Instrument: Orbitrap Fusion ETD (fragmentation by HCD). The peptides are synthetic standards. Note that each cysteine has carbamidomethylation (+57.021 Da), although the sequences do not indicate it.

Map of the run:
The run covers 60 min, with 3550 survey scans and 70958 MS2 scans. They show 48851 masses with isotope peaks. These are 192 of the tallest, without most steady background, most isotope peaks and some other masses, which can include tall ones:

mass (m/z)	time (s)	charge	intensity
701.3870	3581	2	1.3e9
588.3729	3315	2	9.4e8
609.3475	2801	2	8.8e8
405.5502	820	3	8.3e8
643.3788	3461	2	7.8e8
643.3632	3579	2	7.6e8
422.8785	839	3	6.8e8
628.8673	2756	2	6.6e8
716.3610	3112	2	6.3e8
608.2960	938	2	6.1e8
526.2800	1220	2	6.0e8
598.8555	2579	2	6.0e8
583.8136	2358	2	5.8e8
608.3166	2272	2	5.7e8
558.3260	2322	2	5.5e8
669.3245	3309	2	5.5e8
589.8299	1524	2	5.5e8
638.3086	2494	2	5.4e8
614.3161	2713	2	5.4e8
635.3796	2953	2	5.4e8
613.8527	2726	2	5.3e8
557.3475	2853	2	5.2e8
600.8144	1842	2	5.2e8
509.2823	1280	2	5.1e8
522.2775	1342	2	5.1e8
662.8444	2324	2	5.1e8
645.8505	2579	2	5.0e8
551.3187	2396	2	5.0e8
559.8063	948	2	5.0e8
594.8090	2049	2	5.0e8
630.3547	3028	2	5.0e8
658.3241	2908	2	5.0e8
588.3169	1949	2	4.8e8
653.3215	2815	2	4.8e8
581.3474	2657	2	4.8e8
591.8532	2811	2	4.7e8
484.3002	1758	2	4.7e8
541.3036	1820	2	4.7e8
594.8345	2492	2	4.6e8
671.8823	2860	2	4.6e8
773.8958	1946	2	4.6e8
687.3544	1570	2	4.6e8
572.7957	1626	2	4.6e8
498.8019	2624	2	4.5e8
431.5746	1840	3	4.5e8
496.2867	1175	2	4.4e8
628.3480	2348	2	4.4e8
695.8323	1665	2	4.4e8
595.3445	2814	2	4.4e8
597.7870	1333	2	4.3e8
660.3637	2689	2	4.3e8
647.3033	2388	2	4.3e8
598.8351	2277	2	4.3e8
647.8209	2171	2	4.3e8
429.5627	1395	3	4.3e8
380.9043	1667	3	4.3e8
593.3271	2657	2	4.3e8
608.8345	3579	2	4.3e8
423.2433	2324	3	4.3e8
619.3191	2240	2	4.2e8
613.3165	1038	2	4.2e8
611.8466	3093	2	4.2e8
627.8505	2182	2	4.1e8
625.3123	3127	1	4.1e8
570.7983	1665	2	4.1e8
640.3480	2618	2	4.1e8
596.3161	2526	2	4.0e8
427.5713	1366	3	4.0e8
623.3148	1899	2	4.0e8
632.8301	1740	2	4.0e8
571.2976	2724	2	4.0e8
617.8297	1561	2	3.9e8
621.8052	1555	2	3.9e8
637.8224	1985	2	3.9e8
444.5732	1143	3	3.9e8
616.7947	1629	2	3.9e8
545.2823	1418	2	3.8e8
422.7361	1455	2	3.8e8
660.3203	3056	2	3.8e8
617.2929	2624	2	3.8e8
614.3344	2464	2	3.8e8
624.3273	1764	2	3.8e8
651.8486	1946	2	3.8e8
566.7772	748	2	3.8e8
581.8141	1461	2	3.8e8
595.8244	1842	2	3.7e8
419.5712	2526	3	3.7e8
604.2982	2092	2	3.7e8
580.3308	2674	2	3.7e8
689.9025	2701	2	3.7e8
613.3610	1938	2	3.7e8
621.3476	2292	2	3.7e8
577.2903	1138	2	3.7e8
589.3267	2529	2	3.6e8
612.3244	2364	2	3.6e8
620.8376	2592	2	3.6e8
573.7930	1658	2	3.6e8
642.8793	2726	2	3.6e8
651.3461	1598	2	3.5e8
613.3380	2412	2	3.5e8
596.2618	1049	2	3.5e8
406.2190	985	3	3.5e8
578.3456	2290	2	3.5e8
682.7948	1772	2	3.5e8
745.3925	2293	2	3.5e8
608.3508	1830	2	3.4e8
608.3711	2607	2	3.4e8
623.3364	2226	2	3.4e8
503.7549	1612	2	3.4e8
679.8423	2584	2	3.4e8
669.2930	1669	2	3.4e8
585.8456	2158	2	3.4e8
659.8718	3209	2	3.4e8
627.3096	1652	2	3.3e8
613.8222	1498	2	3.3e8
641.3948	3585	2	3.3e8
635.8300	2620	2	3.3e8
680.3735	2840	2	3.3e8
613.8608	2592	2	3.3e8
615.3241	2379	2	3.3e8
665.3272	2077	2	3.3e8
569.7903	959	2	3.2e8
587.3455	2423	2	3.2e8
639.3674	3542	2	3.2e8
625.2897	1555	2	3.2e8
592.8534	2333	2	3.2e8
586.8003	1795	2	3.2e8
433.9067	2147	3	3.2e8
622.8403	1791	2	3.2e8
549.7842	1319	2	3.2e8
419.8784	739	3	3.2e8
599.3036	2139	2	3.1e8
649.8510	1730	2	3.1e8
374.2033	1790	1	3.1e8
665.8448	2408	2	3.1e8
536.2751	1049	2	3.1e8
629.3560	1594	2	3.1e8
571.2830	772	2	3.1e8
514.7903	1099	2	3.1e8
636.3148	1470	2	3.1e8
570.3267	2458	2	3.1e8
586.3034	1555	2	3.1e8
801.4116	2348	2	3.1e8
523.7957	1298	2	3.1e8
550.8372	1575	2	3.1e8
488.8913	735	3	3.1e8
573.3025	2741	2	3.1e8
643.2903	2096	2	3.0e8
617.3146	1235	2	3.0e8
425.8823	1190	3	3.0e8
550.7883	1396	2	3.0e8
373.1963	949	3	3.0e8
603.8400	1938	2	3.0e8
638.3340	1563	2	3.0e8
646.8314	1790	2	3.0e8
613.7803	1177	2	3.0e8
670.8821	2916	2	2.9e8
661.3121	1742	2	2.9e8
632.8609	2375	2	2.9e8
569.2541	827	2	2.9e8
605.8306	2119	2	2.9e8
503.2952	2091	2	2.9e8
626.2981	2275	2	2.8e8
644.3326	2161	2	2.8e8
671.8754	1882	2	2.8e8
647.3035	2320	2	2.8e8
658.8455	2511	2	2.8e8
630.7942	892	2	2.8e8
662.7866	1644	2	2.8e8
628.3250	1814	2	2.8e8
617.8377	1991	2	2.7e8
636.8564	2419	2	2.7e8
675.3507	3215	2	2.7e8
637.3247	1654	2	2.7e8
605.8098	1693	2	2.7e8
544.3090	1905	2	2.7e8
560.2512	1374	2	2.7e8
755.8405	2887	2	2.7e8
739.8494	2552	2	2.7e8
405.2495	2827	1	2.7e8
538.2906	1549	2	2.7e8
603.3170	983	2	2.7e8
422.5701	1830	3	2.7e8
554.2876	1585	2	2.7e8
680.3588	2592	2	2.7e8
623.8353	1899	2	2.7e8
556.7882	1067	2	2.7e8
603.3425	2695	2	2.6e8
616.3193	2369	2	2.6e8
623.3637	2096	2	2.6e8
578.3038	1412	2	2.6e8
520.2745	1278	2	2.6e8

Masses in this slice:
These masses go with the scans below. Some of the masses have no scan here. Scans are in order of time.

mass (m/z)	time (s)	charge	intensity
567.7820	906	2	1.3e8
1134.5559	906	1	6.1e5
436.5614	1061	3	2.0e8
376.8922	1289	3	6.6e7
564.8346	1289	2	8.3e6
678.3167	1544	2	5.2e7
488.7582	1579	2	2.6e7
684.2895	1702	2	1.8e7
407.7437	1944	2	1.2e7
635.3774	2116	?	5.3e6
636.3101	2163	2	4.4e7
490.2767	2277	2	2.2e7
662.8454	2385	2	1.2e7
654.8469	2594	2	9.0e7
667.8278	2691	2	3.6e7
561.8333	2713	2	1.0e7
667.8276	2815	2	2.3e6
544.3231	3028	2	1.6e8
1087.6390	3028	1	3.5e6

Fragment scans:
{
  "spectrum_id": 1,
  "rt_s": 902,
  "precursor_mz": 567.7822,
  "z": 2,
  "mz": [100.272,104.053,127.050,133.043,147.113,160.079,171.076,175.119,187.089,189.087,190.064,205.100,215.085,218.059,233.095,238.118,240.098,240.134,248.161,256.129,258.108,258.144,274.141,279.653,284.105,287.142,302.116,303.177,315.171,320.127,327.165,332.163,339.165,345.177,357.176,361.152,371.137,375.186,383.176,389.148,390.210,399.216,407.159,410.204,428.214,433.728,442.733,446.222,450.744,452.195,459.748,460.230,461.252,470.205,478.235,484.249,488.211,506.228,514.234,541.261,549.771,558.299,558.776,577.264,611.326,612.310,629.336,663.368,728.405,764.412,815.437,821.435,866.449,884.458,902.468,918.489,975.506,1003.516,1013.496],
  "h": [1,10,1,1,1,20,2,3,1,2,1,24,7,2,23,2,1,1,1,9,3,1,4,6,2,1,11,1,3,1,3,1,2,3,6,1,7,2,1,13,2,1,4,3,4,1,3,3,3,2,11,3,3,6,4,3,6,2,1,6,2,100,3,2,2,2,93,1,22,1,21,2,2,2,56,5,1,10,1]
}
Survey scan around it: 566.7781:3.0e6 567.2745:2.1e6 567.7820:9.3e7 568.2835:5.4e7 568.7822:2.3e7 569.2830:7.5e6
Peaks accounted for:
Imm-M 104.053
int(TS-H2O) 171.076
y1 175.119
int(TS) 189.087
a2 205.100
b2-H2O 215.085
b2 233.095
int(PAS-H2O) 238.118
int(APA) 240.134
int(PAS) 256.129
int(SVA) 258.144
int(SSV) 274.141
y5 2+ 279.653
b3-H2O 302.116
y2 303.177
y6 2+ 315.171
b3 320.127
int(APAS) 327.165
int(SSVA) 345.177
int(TSSV) 375.186
b4-H2O 389.148
y3 390.210
y8-H2O 2+ 399.216
b4 407.159
y9-H2O 2+ 442.733
a5 478.235
b5 506.228
y5 558.299
parent-H2O 2+ 558.776
b6 577.264
y6-H2O 611.326
y6-NH3 612.310
y6 629.336
y7 728.405
y8 815.437
y9-H2O 884.458
y9 902.468
y10 1003.516
Proposed sequence: MTSSVAPASQR (confident)

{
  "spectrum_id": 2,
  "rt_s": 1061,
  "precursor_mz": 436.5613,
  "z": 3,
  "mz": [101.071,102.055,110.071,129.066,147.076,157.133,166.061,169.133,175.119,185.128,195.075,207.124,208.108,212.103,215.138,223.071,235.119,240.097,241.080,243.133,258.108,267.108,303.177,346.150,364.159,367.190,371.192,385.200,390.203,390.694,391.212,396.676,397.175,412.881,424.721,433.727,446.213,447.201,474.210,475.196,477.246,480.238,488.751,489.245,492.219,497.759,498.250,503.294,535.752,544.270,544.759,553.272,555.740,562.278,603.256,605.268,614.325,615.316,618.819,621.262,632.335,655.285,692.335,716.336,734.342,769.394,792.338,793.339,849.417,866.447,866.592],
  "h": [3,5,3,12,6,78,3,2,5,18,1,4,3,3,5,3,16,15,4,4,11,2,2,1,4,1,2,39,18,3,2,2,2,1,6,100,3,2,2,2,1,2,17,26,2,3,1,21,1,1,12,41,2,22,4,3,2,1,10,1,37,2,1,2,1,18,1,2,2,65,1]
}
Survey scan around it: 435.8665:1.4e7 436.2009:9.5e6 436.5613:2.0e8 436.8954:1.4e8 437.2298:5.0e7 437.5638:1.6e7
Peaks accounted for:
Imm-Q 101.071
Imm-E 102.055
Imm-H 110.071
a2 157.133
y1 175.119
b2 185.128
int(PH-CO) 207.124
int(LE-CO) 215.138
int(PH) 235.119
int(EQ-H2O) 240.097
int(LE) 243.133
int(EQ) 258.108
int(HE) 267.108
y2 303.177
int(PHE-H2O) 346.150
int(PHE) 364.159
int(LEQ) 371.192
y6 2+ 385.200
y10 3+ 412.881
y7-H2O 2+ 424.721
y7 2+ 433.727
int(PHEI) 477.246
y8-H2O 2+ 488.751
y8-NH3 2+ 489.245
int(EQPH) 492.219
y8 2+ 497.759
y4 503.294
y9-H2O 2+ 553.272
y9 2+ 562.278
y5-H2O 614.325
y10 2+ 618.819
y5 632.335
int(PHEISQ) 692.335
y6 769.394
y7-NH3 849.417
y7 866.447
Proposed sequence: ALEQPHEISQR (confident)

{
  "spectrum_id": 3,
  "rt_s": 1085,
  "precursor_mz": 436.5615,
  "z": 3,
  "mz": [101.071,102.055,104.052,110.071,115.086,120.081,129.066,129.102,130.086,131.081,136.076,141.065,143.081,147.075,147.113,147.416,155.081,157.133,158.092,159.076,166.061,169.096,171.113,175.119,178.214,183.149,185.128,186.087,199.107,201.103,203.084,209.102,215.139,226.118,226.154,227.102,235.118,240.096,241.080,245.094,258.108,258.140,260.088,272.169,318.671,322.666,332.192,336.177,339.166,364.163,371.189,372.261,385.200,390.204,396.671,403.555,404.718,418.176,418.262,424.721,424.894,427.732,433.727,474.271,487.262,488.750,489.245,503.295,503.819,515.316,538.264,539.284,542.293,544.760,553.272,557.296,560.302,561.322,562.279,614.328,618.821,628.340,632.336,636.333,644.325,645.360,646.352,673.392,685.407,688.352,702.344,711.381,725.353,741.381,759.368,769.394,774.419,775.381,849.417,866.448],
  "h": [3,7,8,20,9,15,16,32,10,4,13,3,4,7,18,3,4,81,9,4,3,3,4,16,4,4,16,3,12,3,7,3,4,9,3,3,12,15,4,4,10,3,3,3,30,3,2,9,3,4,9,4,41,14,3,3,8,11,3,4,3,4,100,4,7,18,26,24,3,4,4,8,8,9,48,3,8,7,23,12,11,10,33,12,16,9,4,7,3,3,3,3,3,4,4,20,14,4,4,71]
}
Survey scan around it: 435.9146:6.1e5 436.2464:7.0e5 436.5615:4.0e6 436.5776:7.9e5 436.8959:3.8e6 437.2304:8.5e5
Same precursor as scan 2 and at about the same time. Recurring here: that scan's y4, y5, y6, y6 2+, y7, y7 2+, y9 2+ and y10 2+.
Peaks accounted for:
Imm-Q 101.071
Imm-E 102.055
Imm-H 110.071
a2 157.133
y1-NH3 158.092
y1 175.119
b2 185.128
int(QP) 226.118
int(PH) 235.118
int(EQ-H2O) 240.096
int(EQ) 258.108
int(PHE) 364.163
int(LEQ) 371.189
y6 2+ 385.200
y7-H2O 2+ 424.721
y7 2+ 433.727
y8-H2O 2+ 488.750
y8-NH3 2+ 489.245
y4 503.295
b5 539.284
y9-H2O 2+ 553.272
y9 2+ 562.279
y5-H2O 614.328
y10 2+ 618.821
y5 632.336
y6 769.394
y7-NH3 849.417
y7 866.448
Proposed sequence: ALEQPHEISQR (confident)

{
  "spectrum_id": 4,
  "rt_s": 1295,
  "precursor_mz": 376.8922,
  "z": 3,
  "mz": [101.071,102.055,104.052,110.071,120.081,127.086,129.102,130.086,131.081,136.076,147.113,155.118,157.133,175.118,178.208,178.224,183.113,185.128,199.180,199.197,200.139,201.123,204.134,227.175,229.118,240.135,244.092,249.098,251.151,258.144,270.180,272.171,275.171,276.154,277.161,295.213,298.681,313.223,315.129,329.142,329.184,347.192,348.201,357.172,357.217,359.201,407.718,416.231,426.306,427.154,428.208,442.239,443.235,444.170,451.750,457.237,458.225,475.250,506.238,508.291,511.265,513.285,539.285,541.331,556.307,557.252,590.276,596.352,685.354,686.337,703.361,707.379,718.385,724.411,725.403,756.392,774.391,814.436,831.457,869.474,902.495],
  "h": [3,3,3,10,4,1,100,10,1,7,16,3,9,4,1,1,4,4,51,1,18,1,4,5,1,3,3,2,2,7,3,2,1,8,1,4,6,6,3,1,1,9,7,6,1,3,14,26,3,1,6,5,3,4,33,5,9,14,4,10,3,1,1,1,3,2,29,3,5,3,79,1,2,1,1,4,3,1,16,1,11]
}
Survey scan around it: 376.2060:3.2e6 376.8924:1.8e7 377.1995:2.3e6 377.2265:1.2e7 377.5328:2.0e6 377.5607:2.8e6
Peaks accounted for:
Imm-Q 101.071
Imm-E 102.055
y1-H2O 129.102
y1-NH3 130.086
y1 147.113
int(IA-CO) 157.133
int(IA) 185.128
a2 199.180
int(AK) 200.139
int(LD-CO) 201.123
b2 227.175
int(LD) 229.118
int(DQ) 244.092
y2-H2O 258.144
y2 276.154
y2 isotope 277.161
int(IAK) 313.223
int(DQA) 315.129
int(QAE) 329.142
y3-H2O 329.184
y3 347.192
int(LDQ) 357.172
int(KLD) 357.217
y7-NH3 2+ 407.718
y7 2+ 416.231
b4 426.306
int(LDQA) 428.208
y8-NH3 2+ 443.235
int(DQAE) 444.170
y8 2+ 451.750
y4-H2O 457.237
y4-NH3 458.225
y4 475.250
y9 2+ 508.291
y5 590.276
y6-H2O 685.354
y6-NH3 686.337
y6 703.361
y7-NH3 814.436
y7 831.457
y8 902.495
Proposed sequence: LIAKLDQAEK (confident)

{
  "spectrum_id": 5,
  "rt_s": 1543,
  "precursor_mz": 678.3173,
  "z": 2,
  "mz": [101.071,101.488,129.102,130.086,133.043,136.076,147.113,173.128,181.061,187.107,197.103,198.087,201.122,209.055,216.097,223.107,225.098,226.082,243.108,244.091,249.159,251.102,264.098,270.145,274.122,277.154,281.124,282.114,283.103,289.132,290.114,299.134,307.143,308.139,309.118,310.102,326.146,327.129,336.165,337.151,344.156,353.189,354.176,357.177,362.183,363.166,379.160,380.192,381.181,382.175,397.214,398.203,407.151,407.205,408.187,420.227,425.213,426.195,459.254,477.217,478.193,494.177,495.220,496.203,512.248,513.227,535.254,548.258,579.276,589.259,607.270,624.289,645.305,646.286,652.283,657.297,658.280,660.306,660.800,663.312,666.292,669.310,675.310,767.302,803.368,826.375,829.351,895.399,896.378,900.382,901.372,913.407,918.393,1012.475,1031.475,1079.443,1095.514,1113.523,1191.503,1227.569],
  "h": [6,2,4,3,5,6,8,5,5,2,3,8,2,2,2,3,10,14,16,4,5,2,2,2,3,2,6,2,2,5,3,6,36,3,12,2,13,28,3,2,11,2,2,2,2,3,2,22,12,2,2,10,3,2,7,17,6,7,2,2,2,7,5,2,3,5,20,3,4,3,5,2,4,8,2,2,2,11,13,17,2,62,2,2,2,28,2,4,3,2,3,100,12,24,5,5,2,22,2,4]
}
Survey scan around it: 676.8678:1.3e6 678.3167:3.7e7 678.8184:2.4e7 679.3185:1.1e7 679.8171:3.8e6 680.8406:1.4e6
Peaks accounted for:
a1 101.071
y1-H2O 129.102
y1-NH3 130.086
Imm-C(cam) 133.043
Imm-Y 136.076
y1 147.113
int(TV-CO) 173.128
int(VS) 187.107
int(NT-H2O) 198.087
int(TV) 201.122
int(NT) 216.097
int(SY-CO) 223.107
b2-H2O 225.098
b2-NH3 226.082
b2 243.108
int(QD) 244.091
int(SY) 251.102
int(LC) 274.122
y2-H2O 289.132
y2-NH3 290.114
y2 307.143
b3-H2O 326.146
b3-NH3 327.129
b3 344.156
int(QDL) 357.177
int(SYQ) 379.160
int(YQD) 407.151
y3 420.227
b4-H2O 425.213
b4-NH3 426.195
b5-H2O 512.248
b5-NH3 513.227
y4 535.254
y9-H2O 2+ 548.258
y5-H2O 645.305
y5-NH3 646.286
y5 663.312
parent-H2O 2+ 669.310
b6-H2O 675.310
b7-H2O 803.368
y6 826.375
y7-H2O 895.399
y7-NH3 896.378
y7 913.407
b8-H2O 918.393
y8 1012.475
b9-H2O 1031.475
y9-H2O 1095.514
y9 1113.523
b10-H2O 1191.503
y10 1227.569
Proposed sequence: QNTVSYQDLCK (confident)

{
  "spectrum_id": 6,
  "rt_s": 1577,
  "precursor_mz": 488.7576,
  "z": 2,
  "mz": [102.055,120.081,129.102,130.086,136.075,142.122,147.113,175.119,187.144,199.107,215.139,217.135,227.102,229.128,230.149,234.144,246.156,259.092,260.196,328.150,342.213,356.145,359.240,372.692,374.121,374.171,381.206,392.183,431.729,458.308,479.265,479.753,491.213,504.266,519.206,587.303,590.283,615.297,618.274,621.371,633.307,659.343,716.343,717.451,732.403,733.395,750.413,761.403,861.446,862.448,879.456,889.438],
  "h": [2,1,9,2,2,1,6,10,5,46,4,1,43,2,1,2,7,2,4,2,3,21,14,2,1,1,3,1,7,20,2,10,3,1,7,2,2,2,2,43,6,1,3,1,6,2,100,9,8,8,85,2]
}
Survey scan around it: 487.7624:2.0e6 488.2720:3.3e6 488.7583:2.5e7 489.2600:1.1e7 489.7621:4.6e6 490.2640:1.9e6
Peaks accounted for:
Imm-E 102.055
Imm-Y 136.075
y1 175.119
a2 199.107
b2 227.102
y2-NH3 229.128
y2 246.156
int(EE) 259.092
a3 328.150
y3-NH3 342.213
b3 356.145
y3 359.240
int(EYV-H2O) 374.171
int(EYV) 392.183
y4 458.308
parent-H2O 2+ 479.753
a4 491.213
b4 519.206
a5 590.283
b5 618.274
y5 621.371
y6-H2O 732.403
y6-H2O isotope 733.395
y6 750.413
y7-H2O 861.446
y7-H2O isotope 862.448
y7 879.456
Proposed sequence: PEEYVLAR (confident)

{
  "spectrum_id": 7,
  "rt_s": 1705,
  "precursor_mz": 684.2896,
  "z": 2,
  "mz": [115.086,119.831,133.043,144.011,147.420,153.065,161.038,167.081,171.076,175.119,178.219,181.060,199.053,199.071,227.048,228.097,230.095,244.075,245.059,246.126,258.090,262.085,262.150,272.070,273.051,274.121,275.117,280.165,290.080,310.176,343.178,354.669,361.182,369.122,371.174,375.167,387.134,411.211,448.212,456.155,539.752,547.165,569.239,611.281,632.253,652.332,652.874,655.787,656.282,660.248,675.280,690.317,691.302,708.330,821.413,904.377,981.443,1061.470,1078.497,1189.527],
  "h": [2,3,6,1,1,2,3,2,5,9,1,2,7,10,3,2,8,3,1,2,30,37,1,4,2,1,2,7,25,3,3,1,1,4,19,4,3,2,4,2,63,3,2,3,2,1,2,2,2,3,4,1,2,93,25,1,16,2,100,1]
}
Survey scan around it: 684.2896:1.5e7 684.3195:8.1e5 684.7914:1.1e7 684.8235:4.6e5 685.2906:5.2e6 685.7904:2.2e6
Peaks accounted for:
a1 133.043
y1 175.119
int(PC-CO) 230.095
int(CL-CO) 246.126
int(PC) 258.090
a2 262.085
b2-H2O 272.070
int(CL) 274.121
b2 290.080
y6 2+ 354.669
y3 361.182
b3-H2O 369.122
int(PCL) 371.174
b3 387.134
y7 2+ 411.211
y4 448.212
y9 2+ 539.752
b4 547.165
y5 611.281
a5 632.253
b5 660.248
parent-H2O 2+ 675.280
y6-H2O 690.317
y6-NH3 691.302
y6 708.330
y7 821.413
y8 981.443
y9-NH3 1061.470
y9 1078.497
y10-H2O 1189.527
Proposed sequence: CEPCLPYSADR (confident)

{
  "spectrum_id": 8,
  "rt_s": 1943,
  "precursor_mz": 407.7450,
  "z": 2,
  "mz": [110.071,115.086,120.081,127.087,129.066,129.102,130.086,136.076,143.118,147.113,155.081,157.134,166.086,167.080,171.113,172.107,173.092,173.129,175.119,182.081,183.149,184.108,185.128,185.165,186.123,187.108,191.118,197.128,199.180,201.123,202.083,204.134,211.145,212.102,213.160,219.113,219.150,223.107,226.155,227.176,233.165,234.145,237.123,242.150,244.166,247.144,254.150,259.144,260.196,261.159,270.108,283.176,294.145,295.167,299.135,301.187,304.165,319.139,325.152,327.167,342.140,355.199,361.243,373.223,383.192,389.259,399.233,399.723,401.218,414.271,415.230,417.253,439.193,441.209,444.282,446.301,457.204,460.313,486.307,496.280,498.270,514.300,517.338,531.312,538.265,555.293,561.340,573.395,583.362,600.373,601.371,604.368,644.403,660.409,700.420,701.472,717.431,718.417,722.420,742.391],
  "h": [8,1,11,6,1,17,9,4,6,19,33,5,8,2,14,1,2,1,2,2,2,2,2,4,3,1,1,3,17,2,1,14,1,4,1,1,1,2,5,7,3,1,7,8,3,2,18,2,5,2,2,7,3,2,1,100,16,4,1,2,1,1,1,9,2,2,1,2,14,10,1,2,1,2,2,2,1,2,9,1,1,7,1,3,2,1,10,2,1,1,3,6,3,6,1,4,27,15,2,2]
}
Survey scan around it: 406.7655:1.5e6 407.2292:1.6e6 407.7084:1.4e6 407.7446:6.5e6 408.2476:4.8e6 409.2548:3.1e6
Peaks accounted for: no ion series assigned
Proposed sequence: no confident match

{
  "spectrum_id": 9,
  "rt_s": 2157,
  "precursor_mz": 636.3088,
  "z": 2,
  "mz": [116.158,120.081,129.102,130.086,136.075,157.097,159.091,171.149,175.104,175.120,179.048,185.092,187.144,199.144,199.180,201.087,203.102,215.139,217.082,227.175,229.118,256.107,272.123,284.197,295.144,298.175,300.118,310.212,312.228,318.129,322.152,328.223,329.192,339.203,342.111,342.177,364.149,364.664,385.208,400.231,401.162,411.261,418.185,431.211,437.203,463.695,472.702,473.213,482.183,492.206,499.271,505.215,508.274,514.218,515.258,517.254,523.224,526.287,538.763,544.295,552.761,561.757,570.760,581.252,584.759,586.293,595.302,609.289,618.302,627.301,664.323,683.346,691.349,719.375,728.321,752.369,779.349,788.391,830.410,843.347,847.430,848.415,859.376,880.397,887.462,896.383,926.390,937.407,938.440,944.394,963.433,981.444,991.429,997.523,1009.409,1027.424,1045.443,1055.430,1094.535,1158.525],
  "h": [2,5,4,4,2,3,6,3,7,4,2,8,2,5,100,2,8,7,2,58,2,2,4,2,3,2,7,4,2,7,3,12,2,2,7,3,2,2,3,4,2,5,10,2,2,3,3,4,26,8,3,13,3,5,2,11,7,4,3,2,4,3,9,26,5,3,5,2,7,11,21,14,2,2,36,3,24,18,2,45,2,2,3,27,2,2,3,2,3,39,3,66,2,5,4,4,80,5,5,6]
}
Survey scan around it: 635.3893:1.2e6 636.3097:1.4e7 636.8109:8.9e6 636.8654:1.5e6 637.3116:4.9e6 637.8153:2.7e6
Peaks accounted for:
Imm-F 120.081
int(TT-CO) 175.104
y1 175.120
int(TT-H2O) 185.092
int(LT-CO) 187.144
a2 199.180
int(TT) 203.102
int(LT) 215.139
int(TD) 217.082
b2 227.175
int(TTD-H2O) 300.118
b3-H2O 310.212
int(TTD) 318.129
y2 322.152
b3 328.223
int(TDF) 364.149
y5 2+ 364.664
b4-H2O 411.261
y3-CH4SO 418.185
int(LTTD) 431.211
y7-H2O 2+ 463.695
y7 2+ 472.702
y3 482.183
y8-H2O 2+ 514.218
y4-CH4SO 517.254
y8 2+ 523.224
b5-H2O 526.287
b5 544.295
y9-H2O 2+ 570.760
y4 581.252
parent-H2O 2+ 627.301
y5-CH4SO 664.323
y5 728.321
y6-CH4SO 779.349
y6 843.347
y7-CH4SO 880.397
y7-H2O 926.390
y7 944.394
y8-CH4SO 981.444
y8-H2O 1027.424
y8 1045.443
y9-CH4SO 1094.535
y9 1158.525
Proposed sequence: LLTTDFVCM(+15.99)R (confident)

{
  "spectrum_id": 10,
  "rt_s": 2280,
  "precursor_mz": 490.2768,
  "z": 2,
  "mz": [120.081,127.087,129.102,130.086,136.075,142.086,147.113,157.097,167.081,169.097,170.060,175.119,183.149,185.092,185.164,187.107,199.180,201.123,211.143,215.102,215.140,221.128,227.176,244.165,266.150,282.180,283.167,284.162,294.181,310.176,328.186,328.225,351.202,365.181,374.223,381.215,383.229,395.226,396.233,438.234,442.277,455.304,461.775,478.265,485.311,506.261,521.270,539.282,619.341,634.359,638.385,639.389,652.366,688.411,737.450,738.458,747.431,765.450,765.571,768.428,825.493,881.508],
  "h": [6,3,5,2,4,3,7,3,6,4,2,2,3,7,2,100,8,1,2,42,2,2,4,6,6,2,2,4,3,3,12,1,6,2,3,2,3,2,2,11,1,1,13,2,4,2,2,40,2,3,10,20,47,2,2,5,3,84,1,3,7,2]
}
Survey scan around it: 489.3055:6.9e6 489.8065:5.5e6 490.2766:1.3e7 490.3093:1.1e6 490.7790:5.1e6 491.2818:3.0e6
Peaks accounted for:
Imm-F 120.081
y1-H2O 129.102
y1-NH3 130.086
y1 147.113
a2 187.107
int(LL-CO) 199.180
b2 215.102
int(LT) 215.140
int(LL) 227.176
y2 294.181
b3-H2O 310.176
b3 328.186
int(LLT) 328.225
y3 351.202
y7-H2O 2+ 374.223
y7 2+ 383.229
y4 438.234
y5-H2O 521.270
y5 539.282
y6-H2O 634.359
y6 652.366
y7 765.450
Proposed sequence: DVLLTSGFK (confident)

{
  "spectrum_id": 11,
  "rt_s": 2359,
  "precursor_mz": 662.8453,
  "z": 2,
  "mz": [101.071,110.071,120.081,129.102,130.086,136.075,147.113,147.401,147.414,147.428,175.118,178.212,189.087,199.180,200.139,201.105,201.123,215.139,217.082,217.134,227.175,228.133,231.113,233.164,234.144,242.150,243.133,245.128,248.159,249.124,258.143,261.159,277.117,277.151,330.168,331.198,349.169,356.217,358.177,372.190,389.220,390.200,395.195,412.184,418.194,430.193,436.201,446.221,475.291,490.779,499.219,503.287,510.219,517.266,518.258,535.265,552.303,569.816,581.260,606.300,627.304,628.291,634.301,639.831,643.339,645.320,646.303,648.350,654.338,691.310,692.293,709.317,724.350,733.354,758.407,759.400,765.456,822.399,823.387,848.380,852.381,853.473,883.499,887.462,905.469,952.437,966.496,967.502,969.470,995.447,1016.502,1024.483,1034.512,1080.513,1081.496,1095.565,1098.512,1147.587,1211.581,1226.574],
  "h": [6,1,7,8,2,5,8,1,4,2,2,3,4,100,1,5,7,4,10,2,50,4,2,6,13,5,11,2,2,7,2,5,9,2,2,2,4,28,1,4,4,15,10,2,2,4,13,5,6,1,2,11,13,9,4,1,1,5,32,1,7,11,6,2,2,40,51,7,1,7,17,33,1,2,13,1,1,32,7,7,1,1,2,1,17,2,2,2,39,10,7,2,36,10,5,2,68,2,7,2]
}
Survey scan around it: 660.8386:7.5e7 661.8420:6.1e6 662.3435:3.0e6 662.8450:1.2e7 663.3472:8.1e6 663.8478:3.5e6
Peaks accounted for:
Imm-Q 101.071
Imm-F 120.081
y1-H2O 129.102
y1-NH3 130.086
y1 147.113
a2 199.180
int(IE-CO) 215.139
b2 227.175
int(FL-CO) 233.164
int(LQ) 242.150
int(IE) 243.133
y2 248.159
int(EF-CO) 249.124
int(FL) 261.159
int(EF) 277.117
y3-CH4SO 331.198
b3 356.217
int(IEF-H2O) 372.190
int(FLQ) 389.220
int(IEF) 390.200
y3 395.195
y4-CH4SO 446.221
a4 475.291
b4 503.287
y4 510.219
y5-CH4SO 517.266
int(EFLQ) 518.258
y5 581.260
y10 2+ 606.300
y6-CH4SO 645.320
y6-H2O 691.310
y6-NH3 692.293
y6 709.317
y7-CH4SO 758.407
y7-CH4SO isotope 759.400
y7 822.399
y8-CH4SO 905.469
y8-NH3 952.437
y8 969.470
y9-CH4SO 1034.512
y9 1098.512
y10-CH4SO 1147.587
Proposed sequence: IIEFLQADM(+15.99)TK (confident)

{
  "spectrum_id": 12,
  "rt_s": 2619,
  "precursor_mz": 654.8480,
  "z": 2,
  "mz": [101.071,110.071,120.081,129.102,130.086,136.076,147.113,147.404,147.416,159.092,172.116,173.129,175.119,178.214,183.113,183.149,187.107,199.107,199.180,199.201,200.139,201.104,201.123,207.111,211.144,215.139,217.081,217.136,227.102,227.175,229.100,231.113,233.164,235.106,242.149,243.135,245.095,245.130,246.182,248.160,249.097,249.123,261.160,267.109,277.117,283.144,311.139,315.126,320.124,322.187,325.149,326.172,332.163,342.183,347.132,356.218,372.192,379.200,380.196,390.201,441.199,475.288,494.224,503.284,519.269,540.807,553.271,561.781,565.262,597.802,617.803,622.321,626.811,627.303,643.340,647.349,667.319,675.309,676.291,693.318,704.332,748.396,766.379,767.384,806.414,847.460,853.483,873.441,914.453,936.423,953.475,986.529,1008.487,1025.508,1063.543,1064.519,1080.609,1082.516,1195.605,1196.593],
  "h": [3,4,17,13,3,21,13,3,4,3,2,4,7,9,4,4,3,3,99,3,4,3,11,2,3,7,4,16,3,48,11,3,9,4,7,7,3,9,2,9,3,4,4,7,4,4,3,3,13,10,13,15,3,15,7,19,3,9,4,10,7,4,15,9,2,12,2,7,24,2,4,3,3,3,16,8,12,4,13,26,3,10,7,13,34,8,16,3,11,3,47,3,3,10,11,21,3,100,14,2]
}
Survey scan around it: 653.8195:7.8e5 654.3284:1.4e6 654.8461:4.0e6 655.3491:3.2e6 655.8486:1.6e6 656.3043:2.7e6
Compared with scan 11, this peptide measures about 15.99 Da lighter. Shared peaks include scan 11's b2, b3, b4, y1 and y2. Shifted by that mass: scan 11's y3 to 379.200, y4 to 494.224, y5 to 565.262, y6 to 693.318, y7 to 806.414.
Peaks accounted for:
Imm-Q 101.071
Imm-F 120.081
y1-H2O 129.102
y1-NH3 130.086
y1 147.113
a2 199.180
int(IE-CO) 215.139
b2 227.175
int(FL-CO) 233.164
int(LQ) 242.149
int(IE) 243.135
y2 248.160
int(EF-CO) 249.123
int(FL) 261.160
int(EF) 277.117
int(QAD) 315.126
b3 356.218
int(IEF-H2O) 372.192
y3 379.200
int(IEF) 390.201
a4 475.288
y4 494.224
b4 503.284
y5 565.262
y6-H2O 675.309
y6-NH3 676.291
y6 693.318
y7 806.414
y8 953.475
y9-H2O 1064.519
y9 1082.516
y10 1195.605
y10 isotope 1196.593
Proposed sequence: IIEFLQADMTK (confident)

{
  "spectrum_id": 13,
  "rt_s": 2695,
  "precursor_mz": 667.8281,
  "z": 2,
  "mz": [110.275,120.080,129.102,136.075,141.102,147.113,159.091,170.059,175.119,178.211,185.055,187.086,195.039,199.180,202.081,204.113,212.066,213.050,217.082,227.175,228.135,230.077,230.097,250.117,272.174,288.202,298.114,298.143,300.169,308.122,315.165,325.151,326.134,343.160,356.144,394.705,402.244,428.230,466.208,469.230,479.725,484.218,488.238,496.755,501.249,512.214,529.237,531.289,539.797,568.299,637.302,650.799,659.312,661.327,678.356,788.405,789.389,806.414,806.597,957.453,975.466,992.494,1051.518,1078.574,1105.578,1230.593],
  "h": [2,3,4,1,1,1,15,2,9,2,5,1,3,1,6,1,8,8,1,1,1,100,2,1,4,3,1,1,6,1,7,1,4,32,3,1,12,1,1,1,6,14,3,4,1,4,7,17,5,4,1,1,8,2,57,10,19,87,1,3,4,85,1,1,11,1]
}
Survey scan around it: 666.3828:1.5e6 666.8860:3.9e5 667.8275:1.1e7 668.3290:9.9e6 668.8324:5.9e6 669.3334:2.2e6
Peaks accounted for:
Imm-F 120.080
Imm-W 159.091
y1 175.119
a2 202.081
b2-H2O 212.066
b2-NH3 213.050
int(NL) 228.135
b2 230.077
int(LW-CO) 272.174
y2 288.202
int(LW) 300.169
a3 315.165
b3-H2O 325.151
b3-NH3 326.134
b3 343.160
y6-H2O 2+ 394.705
y3 402.244
int(LWQ) 428.230
y7-NH3 2+ 488.238
y7 2+ 496.755
a4 501.249
b4-NH3 512.214
b4 529.237
y4 531.289
parent-NH3 2+ 659.312
y5-NH3 661.327
y5 678.356
y6-H2O 788.405
y6-NH3 789.389
y6 806.414
y7-NH3 975.466
y7 992.494
y8 1105.578
Proposed sequence: DNLWQFENLR (confident)

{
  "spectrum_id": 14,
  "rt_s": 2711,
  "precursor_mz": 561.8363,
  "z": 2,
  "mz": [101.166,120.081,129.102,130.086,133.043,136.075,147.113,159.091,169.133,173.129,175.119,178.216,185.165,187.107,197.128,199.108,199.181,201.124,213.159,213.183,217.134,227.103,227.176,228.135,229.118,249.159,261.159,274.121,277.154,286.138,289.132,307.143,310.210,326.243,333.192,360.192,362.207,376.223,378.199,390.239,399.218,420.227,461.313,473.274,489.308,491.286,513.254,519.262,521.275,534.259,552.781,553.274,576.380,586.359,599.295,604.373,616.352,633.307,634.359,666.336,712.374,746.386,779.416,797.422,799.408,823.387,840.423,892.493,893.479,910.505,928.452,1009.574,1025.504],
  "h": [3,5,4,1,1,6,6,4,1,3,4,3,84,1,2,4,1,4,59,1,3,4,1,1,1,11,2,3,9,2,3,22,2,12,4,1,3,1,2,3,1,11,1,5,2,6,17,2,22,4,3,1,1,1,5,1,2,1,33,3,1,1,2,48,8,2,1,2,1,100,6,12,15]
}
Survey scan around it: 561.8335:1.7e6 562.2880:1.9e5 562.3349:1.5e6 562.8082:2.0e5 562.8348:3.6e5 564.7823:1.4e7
Peaks accounted for: no ion series assigned
Proposed sequence: no confident match

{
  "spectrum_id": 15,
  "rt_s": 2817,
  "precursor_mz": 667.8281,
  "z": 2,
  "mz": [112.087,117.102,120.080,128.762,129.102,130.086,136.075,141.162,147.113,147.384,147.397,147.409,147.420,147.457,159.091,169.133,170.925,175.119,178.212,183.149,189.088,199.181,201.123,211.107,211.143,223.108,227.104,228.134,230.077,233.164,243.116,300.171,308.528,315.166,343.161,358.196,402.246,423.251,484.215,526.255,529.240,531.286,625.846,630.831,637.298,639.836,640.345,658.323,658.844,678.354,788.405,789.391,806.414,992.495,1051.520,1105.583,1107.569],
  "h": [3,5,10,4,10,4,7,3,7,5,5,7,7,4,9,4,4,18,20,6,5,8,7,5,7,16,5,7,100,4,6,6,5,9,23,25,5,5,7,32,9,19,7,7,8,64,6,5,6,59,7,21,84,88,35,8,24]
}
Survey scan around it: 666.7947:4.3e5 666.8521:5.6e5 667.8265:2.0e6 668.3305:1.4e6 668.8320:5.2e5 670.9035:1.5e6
Same precursor as scan 13, but 2 min later. Shared peaks include that scan's b4, y1, y3, y4, y5, y6, y7 and y8.
Peaks accounted for:
Imm-R-NH3 112.087
Imm-F 120.080
Imm-W 159.091
y1 175.119
int(NL) 228.134
b2 230.077
int(LW) 300.171
a3 315.166
b3 343.161
y3 402.246
b4 529.240
y4 531.286
y5 678.354
y6-H2O 788.405
y6-NH3 789.391
y6 806.414
y7 992.495
y8 1105.583
Proposed sequence: DNLWQFENLR (confident)

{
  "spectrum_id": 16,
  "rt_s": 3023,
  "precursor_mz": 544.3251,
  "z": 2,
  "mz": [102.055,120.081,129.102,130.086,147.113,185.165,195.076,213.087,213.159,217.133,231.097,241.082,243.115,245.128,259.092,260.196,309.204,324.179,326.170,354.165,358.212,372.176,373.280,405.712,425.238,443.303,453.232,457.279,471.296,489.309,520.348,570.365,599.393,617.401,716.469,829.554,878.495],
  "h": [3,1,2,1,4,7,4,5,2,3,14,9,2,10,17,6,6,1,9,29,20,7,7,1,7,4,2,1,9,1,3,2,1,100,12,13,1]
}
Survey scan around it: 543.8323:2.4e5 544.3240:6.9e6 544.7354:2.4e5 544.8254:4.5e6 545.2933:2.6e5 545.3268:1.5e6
Peaks accounted for:
a1 102.055
Imm-F 120.081
y1-H2O 129.102
y1-NH3 130.086
y1 147.113
int(LV-CO) 185.165
int(LV) 213.159
int(PF-CO) 217.133
a2 231.097
b2-H2O 241.082
int(PF) 245.128
b2 259.092
y2 260.196
y5 2+ 309.204
b3-H2O 354.165
int(PFL) 358.212
b3 372.176
y3 373.280
b4-H2O 453.232
int(LVPF) 457.279
int(PFLL) 471.296
y4 520.348
y5 617.401
y6 716.469
y7 829.554
Proposed sequence: EELVPFLLK (confident)

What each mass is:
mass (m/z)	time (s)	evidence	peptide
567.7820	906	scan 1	MTSSVAPASQR
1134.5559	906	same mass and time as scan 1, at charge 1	MTSSVAPASQR
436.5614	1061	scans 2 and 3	ALEQPHEISQR
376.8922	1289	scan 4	LIAKLDQAEK
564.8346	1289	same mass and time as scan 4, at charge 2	LIAKLDQAEK
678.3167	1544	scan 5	QNTVSYQDLCK
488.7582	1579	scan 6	PEEYVLAR
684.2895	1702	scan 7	CEPCLPYSADR
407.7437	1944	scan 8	unknown
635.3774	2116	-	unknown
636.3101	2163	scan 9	LLTTDFVCM(+15.99)R
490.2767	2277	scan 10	DVLLTSGFK
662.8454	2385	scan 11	IIEFLQADM(+15.99)TK
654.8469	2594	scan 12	IIEFLQADMTK
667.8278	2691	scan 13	DNLWQFENLR
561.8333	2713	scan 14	unknown
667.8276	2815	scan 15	DNLWQFENLR
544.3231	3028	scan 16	EELVPFLLK
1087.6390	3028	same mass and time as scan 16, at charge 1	EELVPFLLK